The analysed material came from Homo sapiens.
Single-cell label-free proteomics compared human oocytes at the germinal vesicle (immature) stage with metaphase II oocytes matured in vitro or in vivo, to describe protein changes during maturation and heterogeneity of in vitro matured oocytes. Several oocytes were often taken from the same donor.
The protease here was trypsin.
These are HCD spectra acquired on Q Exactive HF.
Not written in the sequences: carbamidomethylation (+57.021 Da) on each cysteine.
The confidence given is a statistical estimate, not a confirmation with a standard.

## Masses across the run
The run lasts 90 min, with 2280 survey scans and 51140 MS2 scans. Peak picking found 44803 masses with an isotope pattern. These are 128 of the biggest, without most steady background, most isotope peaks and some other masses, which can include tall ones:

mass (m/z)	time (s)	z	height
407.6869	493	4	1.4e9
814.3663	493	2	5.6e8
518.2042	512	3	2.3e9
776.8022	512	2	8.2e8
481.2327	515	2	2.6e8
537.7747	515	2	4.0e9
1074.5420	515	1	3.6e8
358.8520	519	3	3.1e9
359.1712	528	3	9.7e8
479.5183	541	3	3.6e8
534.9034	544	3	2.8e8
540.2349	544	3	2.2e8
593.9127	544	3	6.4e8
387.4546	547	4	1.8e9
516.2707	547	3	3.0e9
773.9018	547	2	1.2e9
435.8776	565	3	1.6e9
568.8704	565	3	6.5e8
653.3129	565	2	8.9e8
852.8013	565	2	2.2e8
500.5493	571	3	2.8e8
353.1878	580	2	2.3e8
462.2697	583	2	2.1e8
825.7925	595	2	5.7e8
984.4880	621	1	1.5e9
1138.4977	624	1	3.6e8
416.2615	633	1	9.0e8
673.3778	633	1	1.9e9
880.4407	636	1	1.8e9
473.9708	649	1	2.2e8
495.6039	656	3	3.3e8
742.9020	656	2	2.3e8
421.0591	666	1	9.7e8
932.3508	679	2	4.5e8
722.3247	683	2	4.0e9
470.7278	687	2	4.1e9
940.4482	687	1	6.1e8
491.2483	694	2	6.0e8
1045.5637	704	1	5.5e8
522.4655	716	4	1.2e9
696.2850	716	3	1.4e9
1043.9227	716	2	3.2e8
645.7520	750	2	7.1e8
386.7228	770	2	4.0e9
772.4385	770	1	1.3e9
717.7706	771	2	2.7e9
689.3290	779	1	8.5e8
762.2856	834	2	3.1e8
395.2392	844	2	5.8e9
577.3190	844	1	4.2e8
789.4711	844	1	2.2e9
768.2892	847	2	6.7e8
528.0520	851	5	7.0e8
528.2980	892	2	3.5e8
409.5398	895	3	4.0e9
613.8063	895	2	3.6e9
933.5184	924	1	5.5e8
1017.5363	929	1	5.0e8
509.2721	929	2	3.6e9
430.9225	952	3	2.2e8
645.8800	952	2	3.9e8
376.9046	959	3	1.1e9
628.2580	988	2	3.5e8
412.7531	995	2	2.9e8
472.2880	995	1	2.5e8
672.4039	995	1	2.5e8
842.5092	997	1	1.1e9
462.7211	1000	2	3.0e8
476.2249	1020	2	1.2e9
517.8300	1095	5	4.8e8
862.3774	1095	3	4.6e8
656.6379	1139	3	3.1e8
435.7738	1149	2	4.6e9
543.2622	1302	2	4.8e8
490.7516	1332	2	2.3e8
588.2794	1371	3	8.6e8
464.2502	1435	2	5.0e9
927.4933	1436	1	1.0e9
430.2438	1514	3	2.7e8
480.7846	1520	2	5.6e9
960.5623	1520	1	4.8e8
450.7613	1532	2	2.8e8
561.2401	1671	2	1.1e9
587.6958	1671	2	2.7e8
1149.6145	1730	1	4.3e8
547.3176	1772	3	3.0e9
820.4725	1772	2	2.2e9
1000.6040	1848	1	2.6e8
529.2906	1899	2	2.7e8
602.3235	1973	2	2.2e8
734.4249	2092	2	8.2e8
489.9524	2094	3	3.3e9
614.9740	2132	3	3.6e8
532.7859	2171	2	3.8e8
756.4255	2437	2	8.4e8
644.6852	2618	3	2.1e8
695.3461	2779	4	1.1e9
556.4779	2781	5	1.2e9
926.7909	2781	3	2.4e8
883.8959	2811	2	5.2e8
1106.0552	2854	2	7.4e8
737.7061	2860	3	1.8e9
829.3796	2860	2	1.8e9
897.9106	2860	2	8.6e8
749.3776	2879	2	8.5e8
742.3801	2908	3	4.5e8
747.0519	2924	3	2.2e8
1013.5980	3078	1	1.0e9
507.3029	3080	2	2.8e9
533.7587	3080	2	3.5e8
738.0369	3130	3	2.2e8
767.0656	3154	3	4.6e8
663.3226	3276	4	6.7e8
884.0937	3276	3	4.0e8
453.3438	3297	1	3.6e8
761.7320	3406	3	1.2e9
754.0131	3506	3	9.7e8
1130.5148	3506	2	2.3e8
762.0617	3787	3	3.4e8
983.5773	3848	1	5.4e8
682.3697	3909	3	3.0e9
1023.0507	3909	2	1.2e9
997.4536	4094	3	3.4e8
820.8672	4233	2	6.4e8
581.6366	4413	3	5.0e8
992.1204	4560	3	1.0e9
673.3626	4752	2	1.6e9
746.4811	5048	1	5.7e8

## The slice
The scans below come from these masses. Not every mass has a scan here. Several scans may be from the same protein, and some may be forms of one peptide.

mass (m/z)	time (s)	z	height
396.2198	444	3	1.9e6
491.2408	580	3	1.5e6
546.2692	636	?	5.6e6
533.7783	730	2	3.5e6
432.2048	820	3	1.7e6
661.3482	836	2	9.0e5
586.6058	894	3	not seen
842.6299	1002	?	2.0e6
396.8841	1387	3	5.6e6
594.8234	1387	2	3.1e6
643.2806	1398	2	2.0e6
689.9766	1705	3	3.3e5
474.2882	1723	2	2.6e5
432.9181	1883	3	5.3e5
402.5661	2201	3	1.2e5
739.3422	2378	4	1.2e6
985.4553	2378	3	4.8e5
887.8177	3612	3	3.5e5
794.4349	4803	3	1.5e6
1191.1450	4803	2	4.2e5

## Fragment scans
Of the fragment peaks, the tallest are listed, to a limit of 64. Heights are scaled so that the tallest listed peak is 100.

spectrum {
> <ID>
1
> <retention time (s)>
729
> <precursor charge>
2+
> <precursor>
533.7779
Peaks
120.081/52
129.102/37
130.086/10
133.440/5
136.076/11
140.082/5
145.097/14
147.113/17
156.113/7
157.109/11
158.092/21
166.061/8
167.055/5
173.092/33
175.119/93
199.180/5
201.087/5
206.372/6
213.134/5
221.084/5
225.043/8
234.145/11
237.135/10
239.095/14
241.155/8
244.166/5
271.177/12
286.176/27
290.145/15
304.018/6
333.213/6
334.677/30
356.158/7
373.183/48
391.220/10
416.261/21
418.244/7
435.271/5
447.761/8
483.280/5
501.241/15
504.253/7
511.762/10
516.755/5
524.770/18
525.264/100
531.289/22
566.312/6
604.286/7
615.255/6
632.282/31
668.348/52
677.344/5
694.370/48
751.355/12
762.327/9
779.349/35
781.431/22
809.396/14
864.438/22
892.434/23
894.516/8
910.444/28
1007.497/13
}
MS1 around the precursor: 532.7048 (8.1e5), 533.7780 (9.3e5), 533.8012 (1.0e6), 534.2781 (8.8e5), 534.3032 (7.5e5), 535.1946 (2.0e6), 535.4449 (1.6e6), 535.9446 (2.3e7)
Matches:
#1 RTDQMFLR, 0.99
Peak annotations: [(120.081, "Imm-F"), (157.109, "y1-18"), (158.092, "y1-17"), (175.119, "y1"), (271.177, "y2-17"), (356.158, "b3-17"), (373.183, "b3"), (418.244, "y3-17"), (435.271, "y3"), (501.241, "b4"), (524.770, "p-18^2+"), (525.264, "p-17^2+"), (566.312, "y4"), (604.286, "a5"), (615.255, "b5-17"), (632.282, "b5"), (677.344, "y5-17"), (694.370, "y5"), (751.355, "a6"), (762.327, "b6-17"), (779.349, "b6"), (809.396, "y6"), (864.438, "a7"), (892.434, "b7"), (910.444, "y7")]

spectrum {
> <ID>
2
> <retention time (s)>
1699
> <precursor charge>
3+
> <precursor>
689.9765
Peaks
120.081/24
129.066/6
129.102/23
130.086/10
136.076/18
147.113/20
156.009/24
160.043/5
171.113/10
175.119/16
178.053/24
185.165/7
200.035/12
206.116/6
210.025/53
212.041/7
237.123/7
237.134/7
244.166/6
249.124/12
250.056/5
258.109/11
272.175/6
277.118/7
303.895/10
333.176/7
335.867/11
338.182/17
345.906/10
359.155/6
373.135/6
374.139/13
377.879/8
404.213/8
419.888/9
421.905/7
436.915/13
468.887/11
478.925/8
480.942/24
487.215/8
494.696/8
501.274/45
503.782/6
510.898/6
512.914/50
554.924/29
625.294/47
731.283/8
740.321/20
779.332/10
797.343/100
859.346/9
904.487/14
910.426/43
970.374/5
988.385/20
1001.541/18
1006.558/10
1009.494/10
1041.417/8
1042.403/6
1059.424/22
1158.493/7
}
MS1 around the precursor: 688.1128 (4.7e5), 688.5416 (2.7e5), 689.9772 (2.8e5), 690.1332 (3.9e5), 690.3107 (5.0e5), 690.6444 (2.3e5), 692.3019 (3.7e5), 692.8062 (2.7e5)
Matches:
#1 AGETQEDQEAVLGDGTEYR, 0.99
Peak annotations: [(129.066, "b2"), (136.076, "Imm-Y"), (175.119, "y1"), (258.109, "b3"), (338.182, "y2"), (359.155, "b4"), (373.135, "QED internal"), (487.215, "b5"), (625.294, "y5"), (731.283, "b7"), (740.321, "y6"), (779.332, "y7-18"), (797.343, "y7"), (859.346, "b8"), (910.426, "y8"), (970.374, "b9-18"), (988.385, "b9"), (1009.494, "y9"), (1041.417, "b10-18"), (1042.403, "b10-17"), (1059.424, "b10"), (1158.493, "b11")]

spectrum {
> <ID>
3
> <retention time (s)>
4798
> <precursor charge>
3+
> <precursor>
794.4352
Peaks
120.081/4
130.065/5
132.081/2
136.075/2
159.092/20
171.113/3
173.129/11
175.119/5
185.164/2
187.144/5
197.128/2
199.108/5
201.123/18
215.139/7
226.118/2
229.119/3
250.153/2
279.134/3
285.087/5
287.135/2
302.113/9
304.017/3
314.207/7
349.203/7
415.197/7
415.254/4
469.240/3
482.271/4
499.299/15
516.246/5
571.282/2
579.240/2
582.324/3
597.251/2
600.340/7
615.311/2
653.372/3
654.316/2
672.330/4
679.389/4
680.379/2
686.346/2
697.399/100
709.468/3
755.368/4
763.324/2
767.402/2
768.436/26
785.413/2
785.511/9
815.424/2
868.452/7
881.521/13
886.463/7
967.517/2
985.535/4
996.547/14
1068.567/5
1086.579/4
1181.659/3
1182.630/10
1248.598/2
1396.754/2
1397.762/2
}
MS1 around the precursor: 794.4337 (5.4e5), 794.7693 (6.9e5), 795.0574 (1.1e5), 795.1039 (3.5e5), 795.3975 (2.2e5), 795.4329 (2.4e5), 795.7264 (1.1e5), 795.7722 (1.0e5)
Matches:
#1 SLITGGASQAVTLWDLAPTPQVR, 0.99
Peak annotations: [(159.092, "Imm-W"), (171.113, "AV internal"), (173.129, "a2"), (175.119, "y1"), (187.144, "IT-28 internal"), (197.128, "IT-18 internal"), (199.108, "PT internal"), (201.123, "b2"), (215.139, "IT internal"), (226.118, "PQ internal"), (229.119, "DL internal"), (250.153, "y4^2+"), (287.135, "ASQ internal"), (302.113, "WD internal"), (314.207, "b3"), (349.203, "y6^2+"), (415.197, "LWD internal"), (415.254, "b4"), (482.271, "y4-17"), (499.299, "y4"), (516.246, "TLWD internal"), (582.324, "b7-18"), (600.340, "b7"), (679.389, "y6-18"), (680.379, "y6-17"), (697.399, "y6"), (768.436, "y7"), (815.424, "b9"), (868.452, "b10-18"), (881.521, "y8"), (886.463, "b10"), (967.517, "b11-18"), (985.535, "b11"), (996.547, "y9"), (1068.567, "b12-18"), (1086.579, "b12"), (1181.659, "b13-18"), (1182.630, "y10"), (1396.754, "y12"), (1397.762, "y12 isotope")]

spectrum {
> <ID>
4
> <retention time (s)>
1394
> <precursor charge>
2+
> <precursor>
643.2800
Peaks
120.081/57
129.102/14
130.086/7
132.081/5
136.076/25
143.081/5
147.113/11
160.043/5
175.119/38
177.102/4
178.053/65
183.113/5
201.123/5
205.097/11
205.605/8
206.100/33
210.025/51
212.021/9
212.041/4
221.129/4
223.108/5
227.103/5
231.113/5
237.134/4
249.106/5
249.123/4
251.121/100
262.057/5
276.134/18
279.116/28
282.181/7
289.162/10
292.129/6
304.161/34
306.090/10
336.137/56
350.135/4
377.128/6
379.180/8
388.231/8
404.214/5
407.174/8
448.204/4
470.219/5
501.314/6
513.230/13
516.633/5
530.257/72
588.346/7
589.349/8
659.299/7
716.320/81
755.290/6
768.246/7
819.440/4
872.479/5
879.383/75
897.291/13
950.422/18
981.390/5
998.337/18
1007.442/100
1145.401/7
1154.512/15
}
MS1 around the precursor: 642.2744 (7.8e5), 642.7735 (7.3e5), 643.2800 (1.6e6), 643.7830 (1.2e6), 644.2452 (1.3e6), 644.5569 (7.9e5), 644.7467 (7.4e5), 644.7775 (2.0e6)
Matches:
#1 MFGAYGEPEER, 0.99
Peak annotations: [(120.081, "Imm-F"), (136.076, "Imm-Y"), (175.119, "y1"), (177.102, "FG-28 internal"), (205.097, "FG internal"), (227.103, "EP internal"), (251.121, "a2"), (276.134, "FGA internal"), (279.116, "b2"), (292.129, "GAY internal"), (304.161, "y2"), (336.137, "b3"), (350.135, "YGE internal"), (379.180, "a4"), (407.174, "b4"), (513.230, "y4-17"), (530.257, "y4"), (659.299, "y5"), (716.320, "y6"), (879.383, "y7"), (950.422, "y8"), (1007.442, "y9"), (1154.512, "y10")]

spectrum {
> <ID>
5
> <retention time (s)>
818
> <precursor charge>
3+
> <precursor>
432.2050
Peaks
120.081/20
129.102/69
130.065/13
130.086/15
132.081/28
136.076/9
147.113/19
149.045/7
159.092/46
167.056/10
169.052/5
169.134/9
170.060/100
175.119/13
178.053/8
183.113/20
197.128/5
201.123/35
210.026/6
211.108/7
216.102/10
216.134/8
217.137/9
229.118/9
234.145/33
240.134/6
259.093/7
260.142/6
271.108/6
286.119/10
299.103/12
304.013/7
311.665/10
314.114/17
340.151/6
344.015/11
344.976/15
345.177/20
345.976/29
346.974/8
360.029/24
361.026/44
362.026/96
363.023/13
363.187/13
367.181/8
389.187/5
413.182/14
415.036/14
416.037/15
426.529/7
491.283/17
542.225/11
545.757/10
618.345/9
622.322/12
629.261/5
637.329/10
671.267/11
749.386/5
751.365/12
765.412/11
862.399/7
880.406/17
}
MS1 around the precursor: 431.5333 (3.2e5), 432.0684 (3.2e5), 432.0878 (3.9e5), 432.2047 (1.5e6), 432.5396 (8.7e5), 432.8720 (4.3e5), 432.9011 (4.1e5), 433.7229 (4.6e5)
Matches:
#1 WEVEEMKESK, 0.99
Peak annotations: [(129.102, "y1-18"), (130.086, "y1-17"), (147.113, "y1"), (159.092, "Imm-W"), (216.134, "y2-18"), (234.145, "y2"), (311.665, "y5^2+"), (345.177, "y3-18"), (363.187, "y3"), (367.181, "y6-18^2+"), (389.187, "EMK internal"), (426.529, "p-17^3+"), (491.283, "y4"), (545.757, "y9-18^2+"), (622.322, "y5"), (751.365, "y6"), (862.399, "y7-18"), (880.406, "y7")]

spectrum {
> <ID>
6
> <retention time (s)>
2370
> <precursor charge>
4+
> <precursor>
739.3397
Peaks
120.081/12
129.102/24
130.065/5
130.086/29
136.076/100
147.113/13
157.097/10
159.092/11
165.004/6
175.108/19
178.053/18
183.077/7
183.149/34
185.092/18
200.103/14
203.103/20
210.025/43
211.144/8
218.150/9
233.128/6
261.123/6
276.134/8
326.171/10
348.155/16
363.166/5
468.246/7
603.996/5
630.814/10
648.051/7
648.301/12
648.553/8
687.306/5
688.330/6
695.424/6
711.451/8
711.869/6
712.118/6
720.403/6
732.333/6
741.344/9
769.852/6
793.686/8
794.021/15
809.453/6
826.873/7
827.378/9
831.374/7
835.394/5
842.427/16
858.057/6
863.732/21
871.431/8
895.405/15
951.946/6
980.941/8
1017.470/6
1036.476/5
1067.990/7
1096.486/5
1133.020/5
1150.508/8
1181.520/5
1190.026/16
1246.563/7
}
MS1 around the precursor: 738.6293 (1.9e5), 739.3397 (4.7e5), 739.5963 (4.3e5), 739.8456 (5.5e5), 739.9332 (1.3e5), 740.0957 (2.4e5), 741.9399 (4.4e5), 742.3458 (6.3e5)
Matches:
#1 TTYPIDETMIHNGPPHNSNFGYSYAK, 0.99
Peak annotations: [(120.081, "Imm-F"), (129.102, "y1-18"), (130.086, "y1-17"), (136.076, "Imm-Y"), (147.113, "y1"), (175.108, "a2"), (183.149, "PI-28 internal"), (185.092, "b2-18"), (203.103, "b2"), (211.144, "PI internal"), (218.150, "y2"), (233.128, "YP-28 internal"), (261.123, "YP internal"), (326.171, "PID internal"), (348.155, "b3-18"), (468.246, "y4"), (648.051, "y23^4+"), (648.301, "y23^4+ isotope"), (648.553, "y23^4+ 2nd isotope"), (687.306, "PIDETM internal"), (688.330, "y6"), (732.333, "y13-18^2+"), (741.344, "y13^2+"), (769.852, "y14^2+"), (793.686, "y21^3+"), (794.021, "y21^3+ isotope"), (826.873, "y15^2+"), (827.378, "y15^2+ isotope"), (831.374, "y22^3+"), (835.394, "y7"), (863.732, "y23^3+"), (895.405, "y16^2+"), (951.946, "y17^2+"), (1017.470, "y18^2+"), (1036.476, "y9"), (1067.990, "y19^2+"), (1150.508, "y10"), (1181.520, "y21-17^2+"), (1190.026, "y21^2+"), (1246.563, "y22^2+")]

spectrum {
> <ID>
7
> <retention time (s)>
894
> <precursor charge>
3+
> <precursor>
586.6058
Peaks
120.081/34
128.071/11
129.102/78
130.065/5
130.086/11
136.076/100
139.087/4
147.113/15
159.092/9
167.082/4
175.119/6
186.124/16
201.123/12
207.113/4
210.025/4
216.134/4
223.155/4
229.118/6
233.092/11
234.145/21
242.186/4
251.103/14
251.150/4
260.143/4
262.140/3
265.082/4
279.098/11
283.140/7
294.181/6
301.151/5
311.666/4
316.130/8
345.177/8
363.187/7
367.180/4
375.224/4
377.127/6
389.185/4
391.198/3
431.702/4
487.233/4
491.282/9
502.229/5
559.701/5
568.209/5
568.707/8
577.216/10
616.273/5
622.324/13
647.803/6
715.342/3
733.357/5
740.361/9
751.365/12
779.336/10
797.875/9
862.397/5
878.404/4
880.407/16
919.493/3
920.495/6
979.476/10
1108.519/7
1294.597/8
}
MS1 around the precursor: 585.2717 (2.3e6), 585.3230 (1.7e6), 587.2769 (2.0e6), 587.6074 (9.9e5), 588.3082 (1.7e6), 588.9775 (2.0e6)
Against scan 5, the neutral mass is about 463.20 Da heavier. The peaks in common include scan 5's y1, y2, y3, y4, y5, y5^2+, y6 and y7.
Matches:
#1 YDGKWEVEEMKESK, 0.99
Peak annotations: [(129.102, "y1-18"), (130.086, "y1-17"), (136.076, "Imm-Y"), (147.113, "y1"), (159.092, "Imm-W"), (186.124, "GK internal"), (201.123, "EV-28 internal"), (216.134, "y2-18"), (229.118, "EV internal"), (234.145, "y2"), (251.103, "a2"), (260.143, "MK internal"), (279.098, "b2"), (301.151, "DGK internal"), (311.666, "y5^2+"), (316.130, "WE internal"), (345.177, "y3-18"), (363.187, "y3"), (367.180, "y6-18^2+"), (389.185, "EMK internal"), (431.702, "y7-18^2+"), (487.233, "DGKW internal"), (491.282, "y4"), (622.324, "y5"), (647.803, "y10^2+"), (733.357, "y6-18"), (740.361, "y12^2+"), (751.365, "y6"), (779.336, "b6"), (797.875, "y13^2+"), (862.397, "y7-18"), (878.404, "b7"), (880.407, "y7"), (979.476, "y8"), (1108.519, "y9"), (1294.597, "y10")]

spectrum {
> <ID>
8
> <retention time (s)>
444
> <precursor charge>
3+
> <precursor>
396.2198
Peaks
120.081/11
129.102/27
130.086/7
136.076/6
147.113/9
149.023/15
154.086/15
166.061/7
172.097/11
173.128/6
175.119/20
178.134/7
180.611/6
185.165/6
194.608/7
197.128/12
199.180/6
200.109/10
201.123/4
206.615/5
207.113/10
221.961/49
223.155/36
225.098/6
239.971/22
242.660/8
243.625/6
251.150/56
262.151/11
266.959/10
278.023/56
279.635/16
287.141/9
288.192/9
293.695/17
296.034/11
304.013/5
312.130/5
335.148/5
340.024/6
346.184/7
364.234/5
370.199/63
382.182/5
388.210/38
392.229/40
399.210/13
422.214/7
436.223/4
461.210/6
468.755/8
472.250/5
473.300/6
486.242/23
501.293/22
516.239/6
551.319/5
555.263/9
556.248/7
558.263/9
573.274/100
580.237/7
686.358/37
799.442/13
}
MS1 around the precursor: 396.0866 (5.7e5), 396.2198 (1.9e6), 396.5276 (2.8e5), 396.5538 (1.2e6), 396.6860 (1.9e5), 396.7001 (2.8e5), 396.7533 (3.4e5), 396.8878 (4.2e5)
Matches:
#1 HLHLISSHSR, 0.99
Peak annotations: [(173.128, "IS-28 internal"), (175.119, "y1"), (194.608, "b3^2+"), (200.109, "y3^2+"), (201.123, "IS internal"), (223.155, "a2"), (225.098, "SH internal"), (243.625, "y4^2+"), (251.150, "b2"), (262.151, "y2"), (287.141, "y5^2+"), (312.130, "SSH internal"), (364.234, "LHL internal"), (370.199, "b3-18"), (382.182, "y3-17"), (388.210, "b3"), (399.210, "y3"), (468.755, "y8^2+"), (473.300, "a4"), (486.242, "y4"), (501.293, "b4"), (555.263, "y5-18"), (556.248, "y5-17"), (573.274, "y5"), (686.358, "y6"), (799.442, "y7")]

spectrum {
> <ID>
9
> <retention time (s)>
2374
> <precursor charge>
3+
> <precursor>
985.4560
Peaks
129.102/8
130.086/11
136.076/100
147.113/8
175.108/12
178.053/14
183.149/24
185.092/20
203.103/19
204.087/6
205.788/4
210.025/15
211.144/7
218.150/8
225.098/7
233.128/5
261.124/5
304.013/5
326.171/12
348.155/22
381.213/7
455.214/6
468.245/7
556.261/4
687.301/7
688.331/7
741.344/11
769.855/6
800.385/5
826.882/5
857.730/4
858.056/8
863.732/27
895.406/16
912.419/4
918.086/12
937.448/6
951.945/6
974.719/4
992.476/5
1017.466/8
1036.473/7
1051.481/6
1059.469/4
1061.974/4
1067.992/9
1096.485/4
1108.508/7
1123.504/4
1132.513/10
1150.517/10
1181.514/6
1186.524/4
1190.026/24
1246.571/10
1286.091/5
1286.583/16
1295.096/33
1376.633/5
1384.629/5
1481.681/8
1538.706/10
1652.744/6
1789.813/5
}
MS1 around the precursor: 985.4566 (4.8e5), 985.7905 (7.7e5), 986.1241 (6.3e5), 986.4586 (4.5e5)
Same neutral mass as scan 6, in a different charge state and at about the same time. The peaks in common include scan 6's y15^2+, y16^2+, y17^2+, y18^2+, y19^2+, y21^2+, y22^2+ and y23^3+.
Matches:
#1 TTYPIDETMIHNGPPHNSNFGYSYAK, 0.99
Peak annotations: [(129.102, "y1-18"), (130.086, "y1-17"), (136.076, "Imm-Y"), (147.113, "y1"), (175.108, "a2"), (183.149, "PI-28 internal"), (185.092, "b2-18"), (203.103, "b2"), (211.144, "PI internal"), (218.150, "y2"), (233.128, "YP-28 internal"), (261.124, "YP internal"), (326.171, "PID internal"), (348.155, "b3-18"), (381.213, "y3"), (455.214, "PIDE internal"), (468.245, "y4"), (556.261, "PIDET internal"), (687.301, "PIDETM internal"), (688.331, "y6"), (741.344, "y13^2+"), (769.855, "y14^2+"), (826.882, "y15^2+"), (863.732, "y23^3+"), (895.406, "y16^2+"), (918.086, "y24^3+"), (951.945, "y17^2+"), (1017.466, "y18^2+"), (1036.473, "y9"), (1051.481, "b19-18^2+"), (1059.469, "y19-17^2+"), (1067.992, "y19^2+"), (1123.504, "y20-18^2+"), (1132.513, "y20^2+"), (1150.517, "y10"), (1181.514, "y21-17^2+"), (1190.026, "y21^2+"), (1246.571, "y22^2+"), (1286.091, "y23-18^2+"), (1286.583, "y23-17^2+"), (1295.096, "y23^2+"), (1376.633, "y24^2+"), (1384.629, "y12"), (1481.681, "y13"), (1538.706, "y14"), (1652.744, "y15"), (1789.813, "y16")]

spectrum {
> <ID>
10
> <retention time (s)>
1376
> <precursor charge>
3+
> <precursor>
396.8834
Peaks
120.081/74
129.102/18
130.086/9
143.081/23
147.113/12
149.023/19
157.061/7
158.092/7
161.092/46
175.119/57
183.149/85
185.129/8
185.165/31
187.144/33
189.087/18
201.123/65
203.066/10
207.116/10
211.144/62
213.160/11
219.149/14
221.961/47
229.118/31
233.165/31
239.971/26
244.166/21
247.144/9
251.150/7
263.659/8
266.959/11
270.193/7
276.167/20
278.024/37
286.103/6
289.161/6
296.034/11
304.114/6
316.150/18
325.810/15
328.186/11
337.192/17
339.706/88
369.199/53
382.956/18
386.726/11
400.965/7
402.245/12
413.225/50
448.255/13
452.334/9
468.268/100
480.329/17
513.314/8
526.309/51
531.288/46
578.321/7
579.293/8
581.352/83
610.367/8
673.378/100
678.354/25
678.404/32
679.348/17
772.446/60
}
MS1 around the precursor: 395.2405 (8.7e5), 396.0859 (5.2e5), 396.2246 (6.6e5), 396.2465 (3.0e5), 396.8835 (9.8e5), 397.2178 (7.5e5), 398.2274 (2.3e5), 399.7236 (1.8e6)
Matches:
#1 TSDIVFLHTR, 0.99
Peak annotations: [(120.081, "Imm-F"), (158.092, "y1-17"), (161.092, "a2"), (175.119, "y1"), (189.087, "b2"), (207.116, "y3^2+"), (263.659, "y4^2+"), (276.167, "y2"), (286.103, "b3-18"), (304.114, "b3"), (316.150, "SDI internal"), (328.186, "y5-18^2+"), (337.192, "y5^2+"), (386.726, "y6^2+"), (413.225, "y3"), (526.309, "y4"), (673.378, "y5"), (772.446, "y6")]

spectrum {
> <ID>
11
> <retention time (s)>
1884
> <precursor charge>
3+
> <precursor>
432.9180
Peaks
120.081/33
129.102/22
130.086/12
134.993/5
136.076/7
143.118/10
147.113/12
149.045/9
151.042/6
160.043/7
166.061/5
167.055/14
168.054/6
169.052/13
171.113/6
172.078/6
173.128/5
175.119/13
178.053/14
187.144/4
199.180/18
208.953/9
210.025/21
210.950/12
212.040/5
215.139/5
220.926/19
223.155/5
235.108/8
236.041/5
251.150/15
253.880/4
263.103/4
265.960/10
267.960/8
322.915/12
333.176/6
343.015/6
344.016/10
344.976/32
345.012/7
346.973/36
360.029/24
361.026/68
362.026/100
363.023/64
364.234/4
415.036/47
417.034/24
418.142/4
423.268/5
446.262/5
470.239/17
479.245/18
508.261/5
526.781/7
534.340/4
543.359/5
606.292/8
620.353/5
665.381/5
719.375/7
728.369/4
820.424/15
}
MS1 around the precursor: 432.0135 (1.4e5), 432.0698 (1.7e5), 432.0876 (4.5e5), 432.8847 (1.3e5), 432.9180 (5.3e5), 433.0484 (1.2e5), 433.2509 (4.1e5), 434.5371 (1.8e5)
Matches:
#1 LLLHTICLGEK, 0.90
Peak annotations: [(129.102, "y1-18"), (130.086, "y1-17"), (147.113, "y1"), (199.180, "a2"), (333.176, "y3"), (446.262, "y4"), (470.239, "y8-18^2+"), (479.245, "y8^2+"), (526.781, "y9-18^2+"), (606.292, "y5"), (719.375, "y6"), (820.424, "y7")]

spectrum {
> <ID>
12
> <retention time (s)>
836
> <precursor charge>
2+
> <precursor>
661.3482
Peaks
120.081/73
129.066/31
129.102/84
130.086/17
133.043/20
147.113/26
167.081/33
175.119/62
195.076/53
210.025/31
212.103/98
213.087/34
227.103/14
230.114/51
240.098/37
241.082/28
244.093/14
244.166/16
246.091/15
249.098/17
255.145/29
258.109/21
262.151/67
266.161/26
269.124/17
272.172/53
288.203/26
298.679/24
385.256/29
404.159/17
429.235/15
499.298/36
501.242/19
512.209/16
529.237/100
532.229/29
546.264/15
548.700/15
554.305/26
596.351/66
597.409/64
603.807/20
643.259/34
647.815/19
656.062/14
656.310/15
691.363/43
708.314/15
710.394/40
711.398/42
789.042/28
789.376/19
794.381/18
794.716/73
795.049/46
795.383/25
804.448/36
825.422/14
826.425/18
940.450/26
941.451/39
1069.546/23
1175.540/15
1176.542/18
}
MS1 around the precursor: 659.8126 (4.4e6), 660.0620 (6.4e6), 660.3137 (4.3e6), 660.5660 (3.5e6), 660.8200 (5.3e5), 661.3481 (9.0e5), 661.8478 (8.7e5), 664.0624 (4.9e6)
Matches:
#1 SAMNILHHELR at M+1, 0.90
Peak annotations: [(175.119, "y1"), (288.203, "y2"), (404.159, "b4"), (554.305, "y4"), (691.363, "y5"), (804.448, "y6")]

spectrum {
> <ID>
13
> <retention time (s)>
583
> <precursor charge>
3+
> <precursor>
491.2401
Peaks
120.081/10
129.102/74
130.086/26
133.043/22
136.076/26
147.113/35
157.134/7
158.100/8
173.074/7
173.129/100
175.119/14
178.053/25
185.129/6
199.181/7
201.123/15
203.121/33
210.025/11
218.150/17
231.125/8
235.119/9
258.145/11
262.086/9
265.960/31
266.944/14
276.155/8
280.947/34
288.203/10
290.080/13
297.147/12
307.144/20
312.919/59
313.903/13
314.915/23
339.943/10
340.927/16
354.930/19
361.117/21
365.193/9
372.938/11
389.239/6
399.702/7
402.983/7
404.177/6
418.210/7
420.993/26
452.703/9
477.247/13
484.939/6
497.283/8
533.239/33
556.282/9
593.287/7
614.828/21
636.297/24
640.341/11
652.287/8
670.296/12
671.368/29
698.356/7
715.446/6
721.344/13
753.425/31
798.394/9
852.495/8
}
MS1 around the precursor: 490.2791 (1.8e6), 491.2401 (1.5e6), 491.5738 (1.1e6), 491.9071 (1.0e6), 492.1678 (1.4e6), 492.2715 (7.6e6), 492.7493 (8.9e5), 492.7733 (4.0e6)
Matches:
#1 SLCEALKHPECK, 0.99
Peak annotations: [(129.102, "y1-18"), (130.086, "y1-17"), (133.043, "Imm-C(cam)"), (147.113, "y1"), (173.129, "a2"), (201.123, "b2"), (307.144, "y2"), (361.117, "CEA internal"), (399.702, "y6^2+"), (533.239, "y4"), (556.282, "y9^2+"), (636.297, "y10^2+"), (652.287, "y5-18"), (670.296, "y5"), (798.394, "y6")]

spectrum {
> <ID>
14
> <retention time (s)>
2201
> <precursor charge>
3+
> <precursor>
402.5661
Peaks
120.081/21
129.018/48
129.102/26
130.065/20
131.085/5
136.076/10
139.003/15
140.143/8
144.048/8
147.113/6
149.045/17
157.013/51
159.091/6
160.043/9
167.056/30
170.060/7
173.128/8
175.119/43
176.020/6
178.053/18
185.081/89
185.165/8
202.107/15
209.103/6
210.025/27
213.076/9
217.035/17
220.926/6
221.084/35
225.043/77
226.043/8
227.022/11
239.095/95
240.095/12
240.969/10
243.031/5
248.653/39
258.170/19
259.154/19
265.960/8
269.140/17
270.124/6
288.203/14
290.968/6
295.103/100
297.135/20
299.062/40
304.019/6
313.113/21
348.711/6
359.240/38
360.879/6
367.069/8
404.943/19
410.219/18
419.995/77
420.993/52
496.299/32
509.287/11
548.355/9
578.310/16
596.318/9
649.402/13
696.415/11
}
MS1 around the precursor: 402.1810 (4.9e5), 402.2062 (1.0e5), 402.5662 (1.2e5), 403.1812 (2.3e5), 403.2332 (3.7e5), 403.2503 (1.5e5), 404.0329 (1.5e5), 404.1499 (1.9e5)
Matches:
#1 [-17.0265]-QWLVSIHAIR, 0.90
Peak annotations: [(159.091, "Imm-W"), (175.119, "y1"), (248.653, "y4^2+"), (270.124, "a2"), (288.203, "y2"), (348.711, "y6^2+"), (359.240, "y3"), (496.299, "y4"), (696.415, "y6")]

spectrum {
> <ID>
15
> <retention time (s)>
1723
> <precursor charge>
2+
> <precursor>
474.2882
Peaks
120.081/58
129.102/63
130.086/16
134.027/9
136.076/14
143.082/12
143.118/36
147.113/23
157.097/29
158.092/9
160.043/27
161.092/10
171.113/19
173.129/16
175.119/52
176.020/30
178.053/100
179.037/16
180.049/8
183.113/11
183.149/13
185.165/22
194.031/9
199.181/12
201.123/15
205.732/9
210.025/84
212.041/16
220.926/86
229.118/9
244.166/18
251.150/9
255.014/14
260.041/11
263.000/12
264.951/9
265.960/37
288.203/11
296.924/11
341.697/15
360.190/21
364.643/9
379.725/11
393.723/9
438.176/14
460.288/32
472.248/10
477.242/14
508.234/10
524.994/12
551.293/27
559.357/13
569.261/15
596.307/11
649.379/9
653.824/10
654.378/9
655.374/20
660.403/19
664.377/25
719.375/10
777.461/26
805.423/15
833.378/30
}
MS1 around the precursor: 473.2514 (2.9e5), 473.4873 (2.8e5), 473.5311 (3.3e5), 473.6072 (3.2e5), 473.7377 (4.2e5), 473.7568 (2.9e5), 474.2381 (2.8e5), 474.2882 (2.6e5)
Matches:
#1 AVLLVNYR, 0.70
Peak annotations: [(136.076, "Imm-Y"), (143.118, "a2"), (158.092, "y1-17"), (171.113, "b2"), (175.119, "y1"), (551.293, "y4"), (664.377, "y5"), (777.461, "y6")]

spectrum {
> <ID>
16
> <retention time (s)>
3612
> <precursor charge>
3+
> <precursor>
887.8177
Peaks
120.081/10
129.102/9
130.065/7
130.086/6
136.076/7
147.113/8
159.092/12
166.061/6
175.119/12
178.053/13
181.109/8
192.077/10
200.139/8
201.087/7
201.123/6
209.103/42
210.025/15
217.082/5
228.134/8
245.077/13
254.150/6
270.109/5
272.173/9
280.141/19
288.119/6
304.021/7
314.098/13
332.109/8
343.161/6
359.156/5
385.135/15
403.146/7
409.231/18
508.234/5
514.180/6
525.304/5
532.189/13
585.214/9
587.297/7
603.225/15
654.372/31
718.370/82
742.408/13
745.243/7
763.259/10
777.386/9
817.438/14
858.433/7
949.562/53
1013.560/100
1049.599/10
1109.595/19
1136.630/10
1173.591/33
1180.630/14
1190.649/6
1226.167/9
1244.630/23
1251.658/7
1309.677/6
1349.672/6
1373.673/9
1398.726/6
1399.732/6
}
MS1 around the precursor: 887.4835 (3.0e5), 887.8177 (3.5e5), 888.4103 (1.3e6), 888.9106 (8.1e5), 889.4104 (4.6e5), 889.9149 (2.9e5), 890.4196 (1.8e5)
Matches:
#1 AHAASVFLTLLHFDSPPIPHVPHR at M+2, 0.90
Peak annotations: [(120.081, "Imm-F"), (175.119, "y1"), (181.109, "a2"), (209.103, "b2"), (280.141, "b3"), (409.231, "y3"), (525.304, "y9^2+"), (742.408, "y6"), (1049.599, "y9"), (1136.630, "y10"), (1190.649, "y21^2+"), (1226.167, "y22^2+"), (1251.658, "y11"), (1398.726, "y12"), (1399.732, "y12 isotope")]

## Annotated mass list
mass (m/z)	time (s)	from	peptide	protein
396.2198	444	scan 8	HLHLISSHSR	TBCD
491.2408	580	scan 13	SLCEALKHPECK	NLRP14
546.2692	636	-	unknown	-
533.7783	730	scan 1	RTDQMFLR	PPM1F
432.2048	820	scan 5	WEVEEMKESK	CANX
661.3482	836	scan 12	SAMNILHHELR at M+1	NLRP14
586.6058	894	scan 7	YDGKWEVEEMKESK	CANX
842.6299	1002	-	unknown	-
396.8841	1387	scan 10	TSDIVFLHTR	TLE7
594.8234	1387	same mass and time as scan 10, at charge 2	TSDIVFLHTR	TLE7
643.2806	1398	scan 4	MFGAYGEPEER	TLE7
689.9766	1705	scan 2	AGETQEDQEAVLGDGTEYR	NLRP14
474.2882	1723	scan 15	AVLLVNYR (uncertain)	APEH, if the peptide is right
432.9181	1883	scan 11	LLLHTICLGEK	NPM2
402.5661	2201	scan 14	[-17.0265]-QWLVSIHAIR	PPM1F
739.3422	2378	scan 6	TTYPIDETMIHNGPPHNSNFGYSYAK	GFUS
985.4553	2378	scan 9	TTYPIDETMIHNGPPHNSNFGYSYAK	GFUS
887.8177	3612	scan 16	AHAASVFLTLLHFDSPPIPHVPHR at M+2	TBCD
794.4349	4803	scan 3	SLITGGASQAVTLWDLAPTPQVR	TLE7
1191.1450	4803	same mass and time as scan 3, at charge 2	SLITGGASQAVTLWDLAPTPQVR	TLE7

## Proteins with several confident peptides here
- Scans 1 and 14: 2 peptides of Protein phosphatase 1F (PPM1F, P49593). These scans cover residues 154-163 and 237-244 of its 454 residues.
- Scans 2, 12 and 13: 3 peptides of NACHT, LRR and PYD domains-containing protein 14 (NLRP14, Q86W24). These scans cover residues 109-127, 688-698 and 748-759 of its 1093 residues.
- Scans 3, 4 and 10: 3 peptides of Transducin-like enhancer protein 7 (TLE7, A0A1W2PR48). These scans cover residues 12-22, 220-242 and 350-359 of its 441 residues.
- Scans 5 and 7: 2 peptides of Calnexin (CANX, P27824). These scans cover residues 100-113 of its 592 residues.
- Scans 8 and 16: 2 peptides of Tubulin-specific chaperone D (TBCD, Q9BTW9). These scans cover residues 713-722 and 919-942 of its 1192 residues.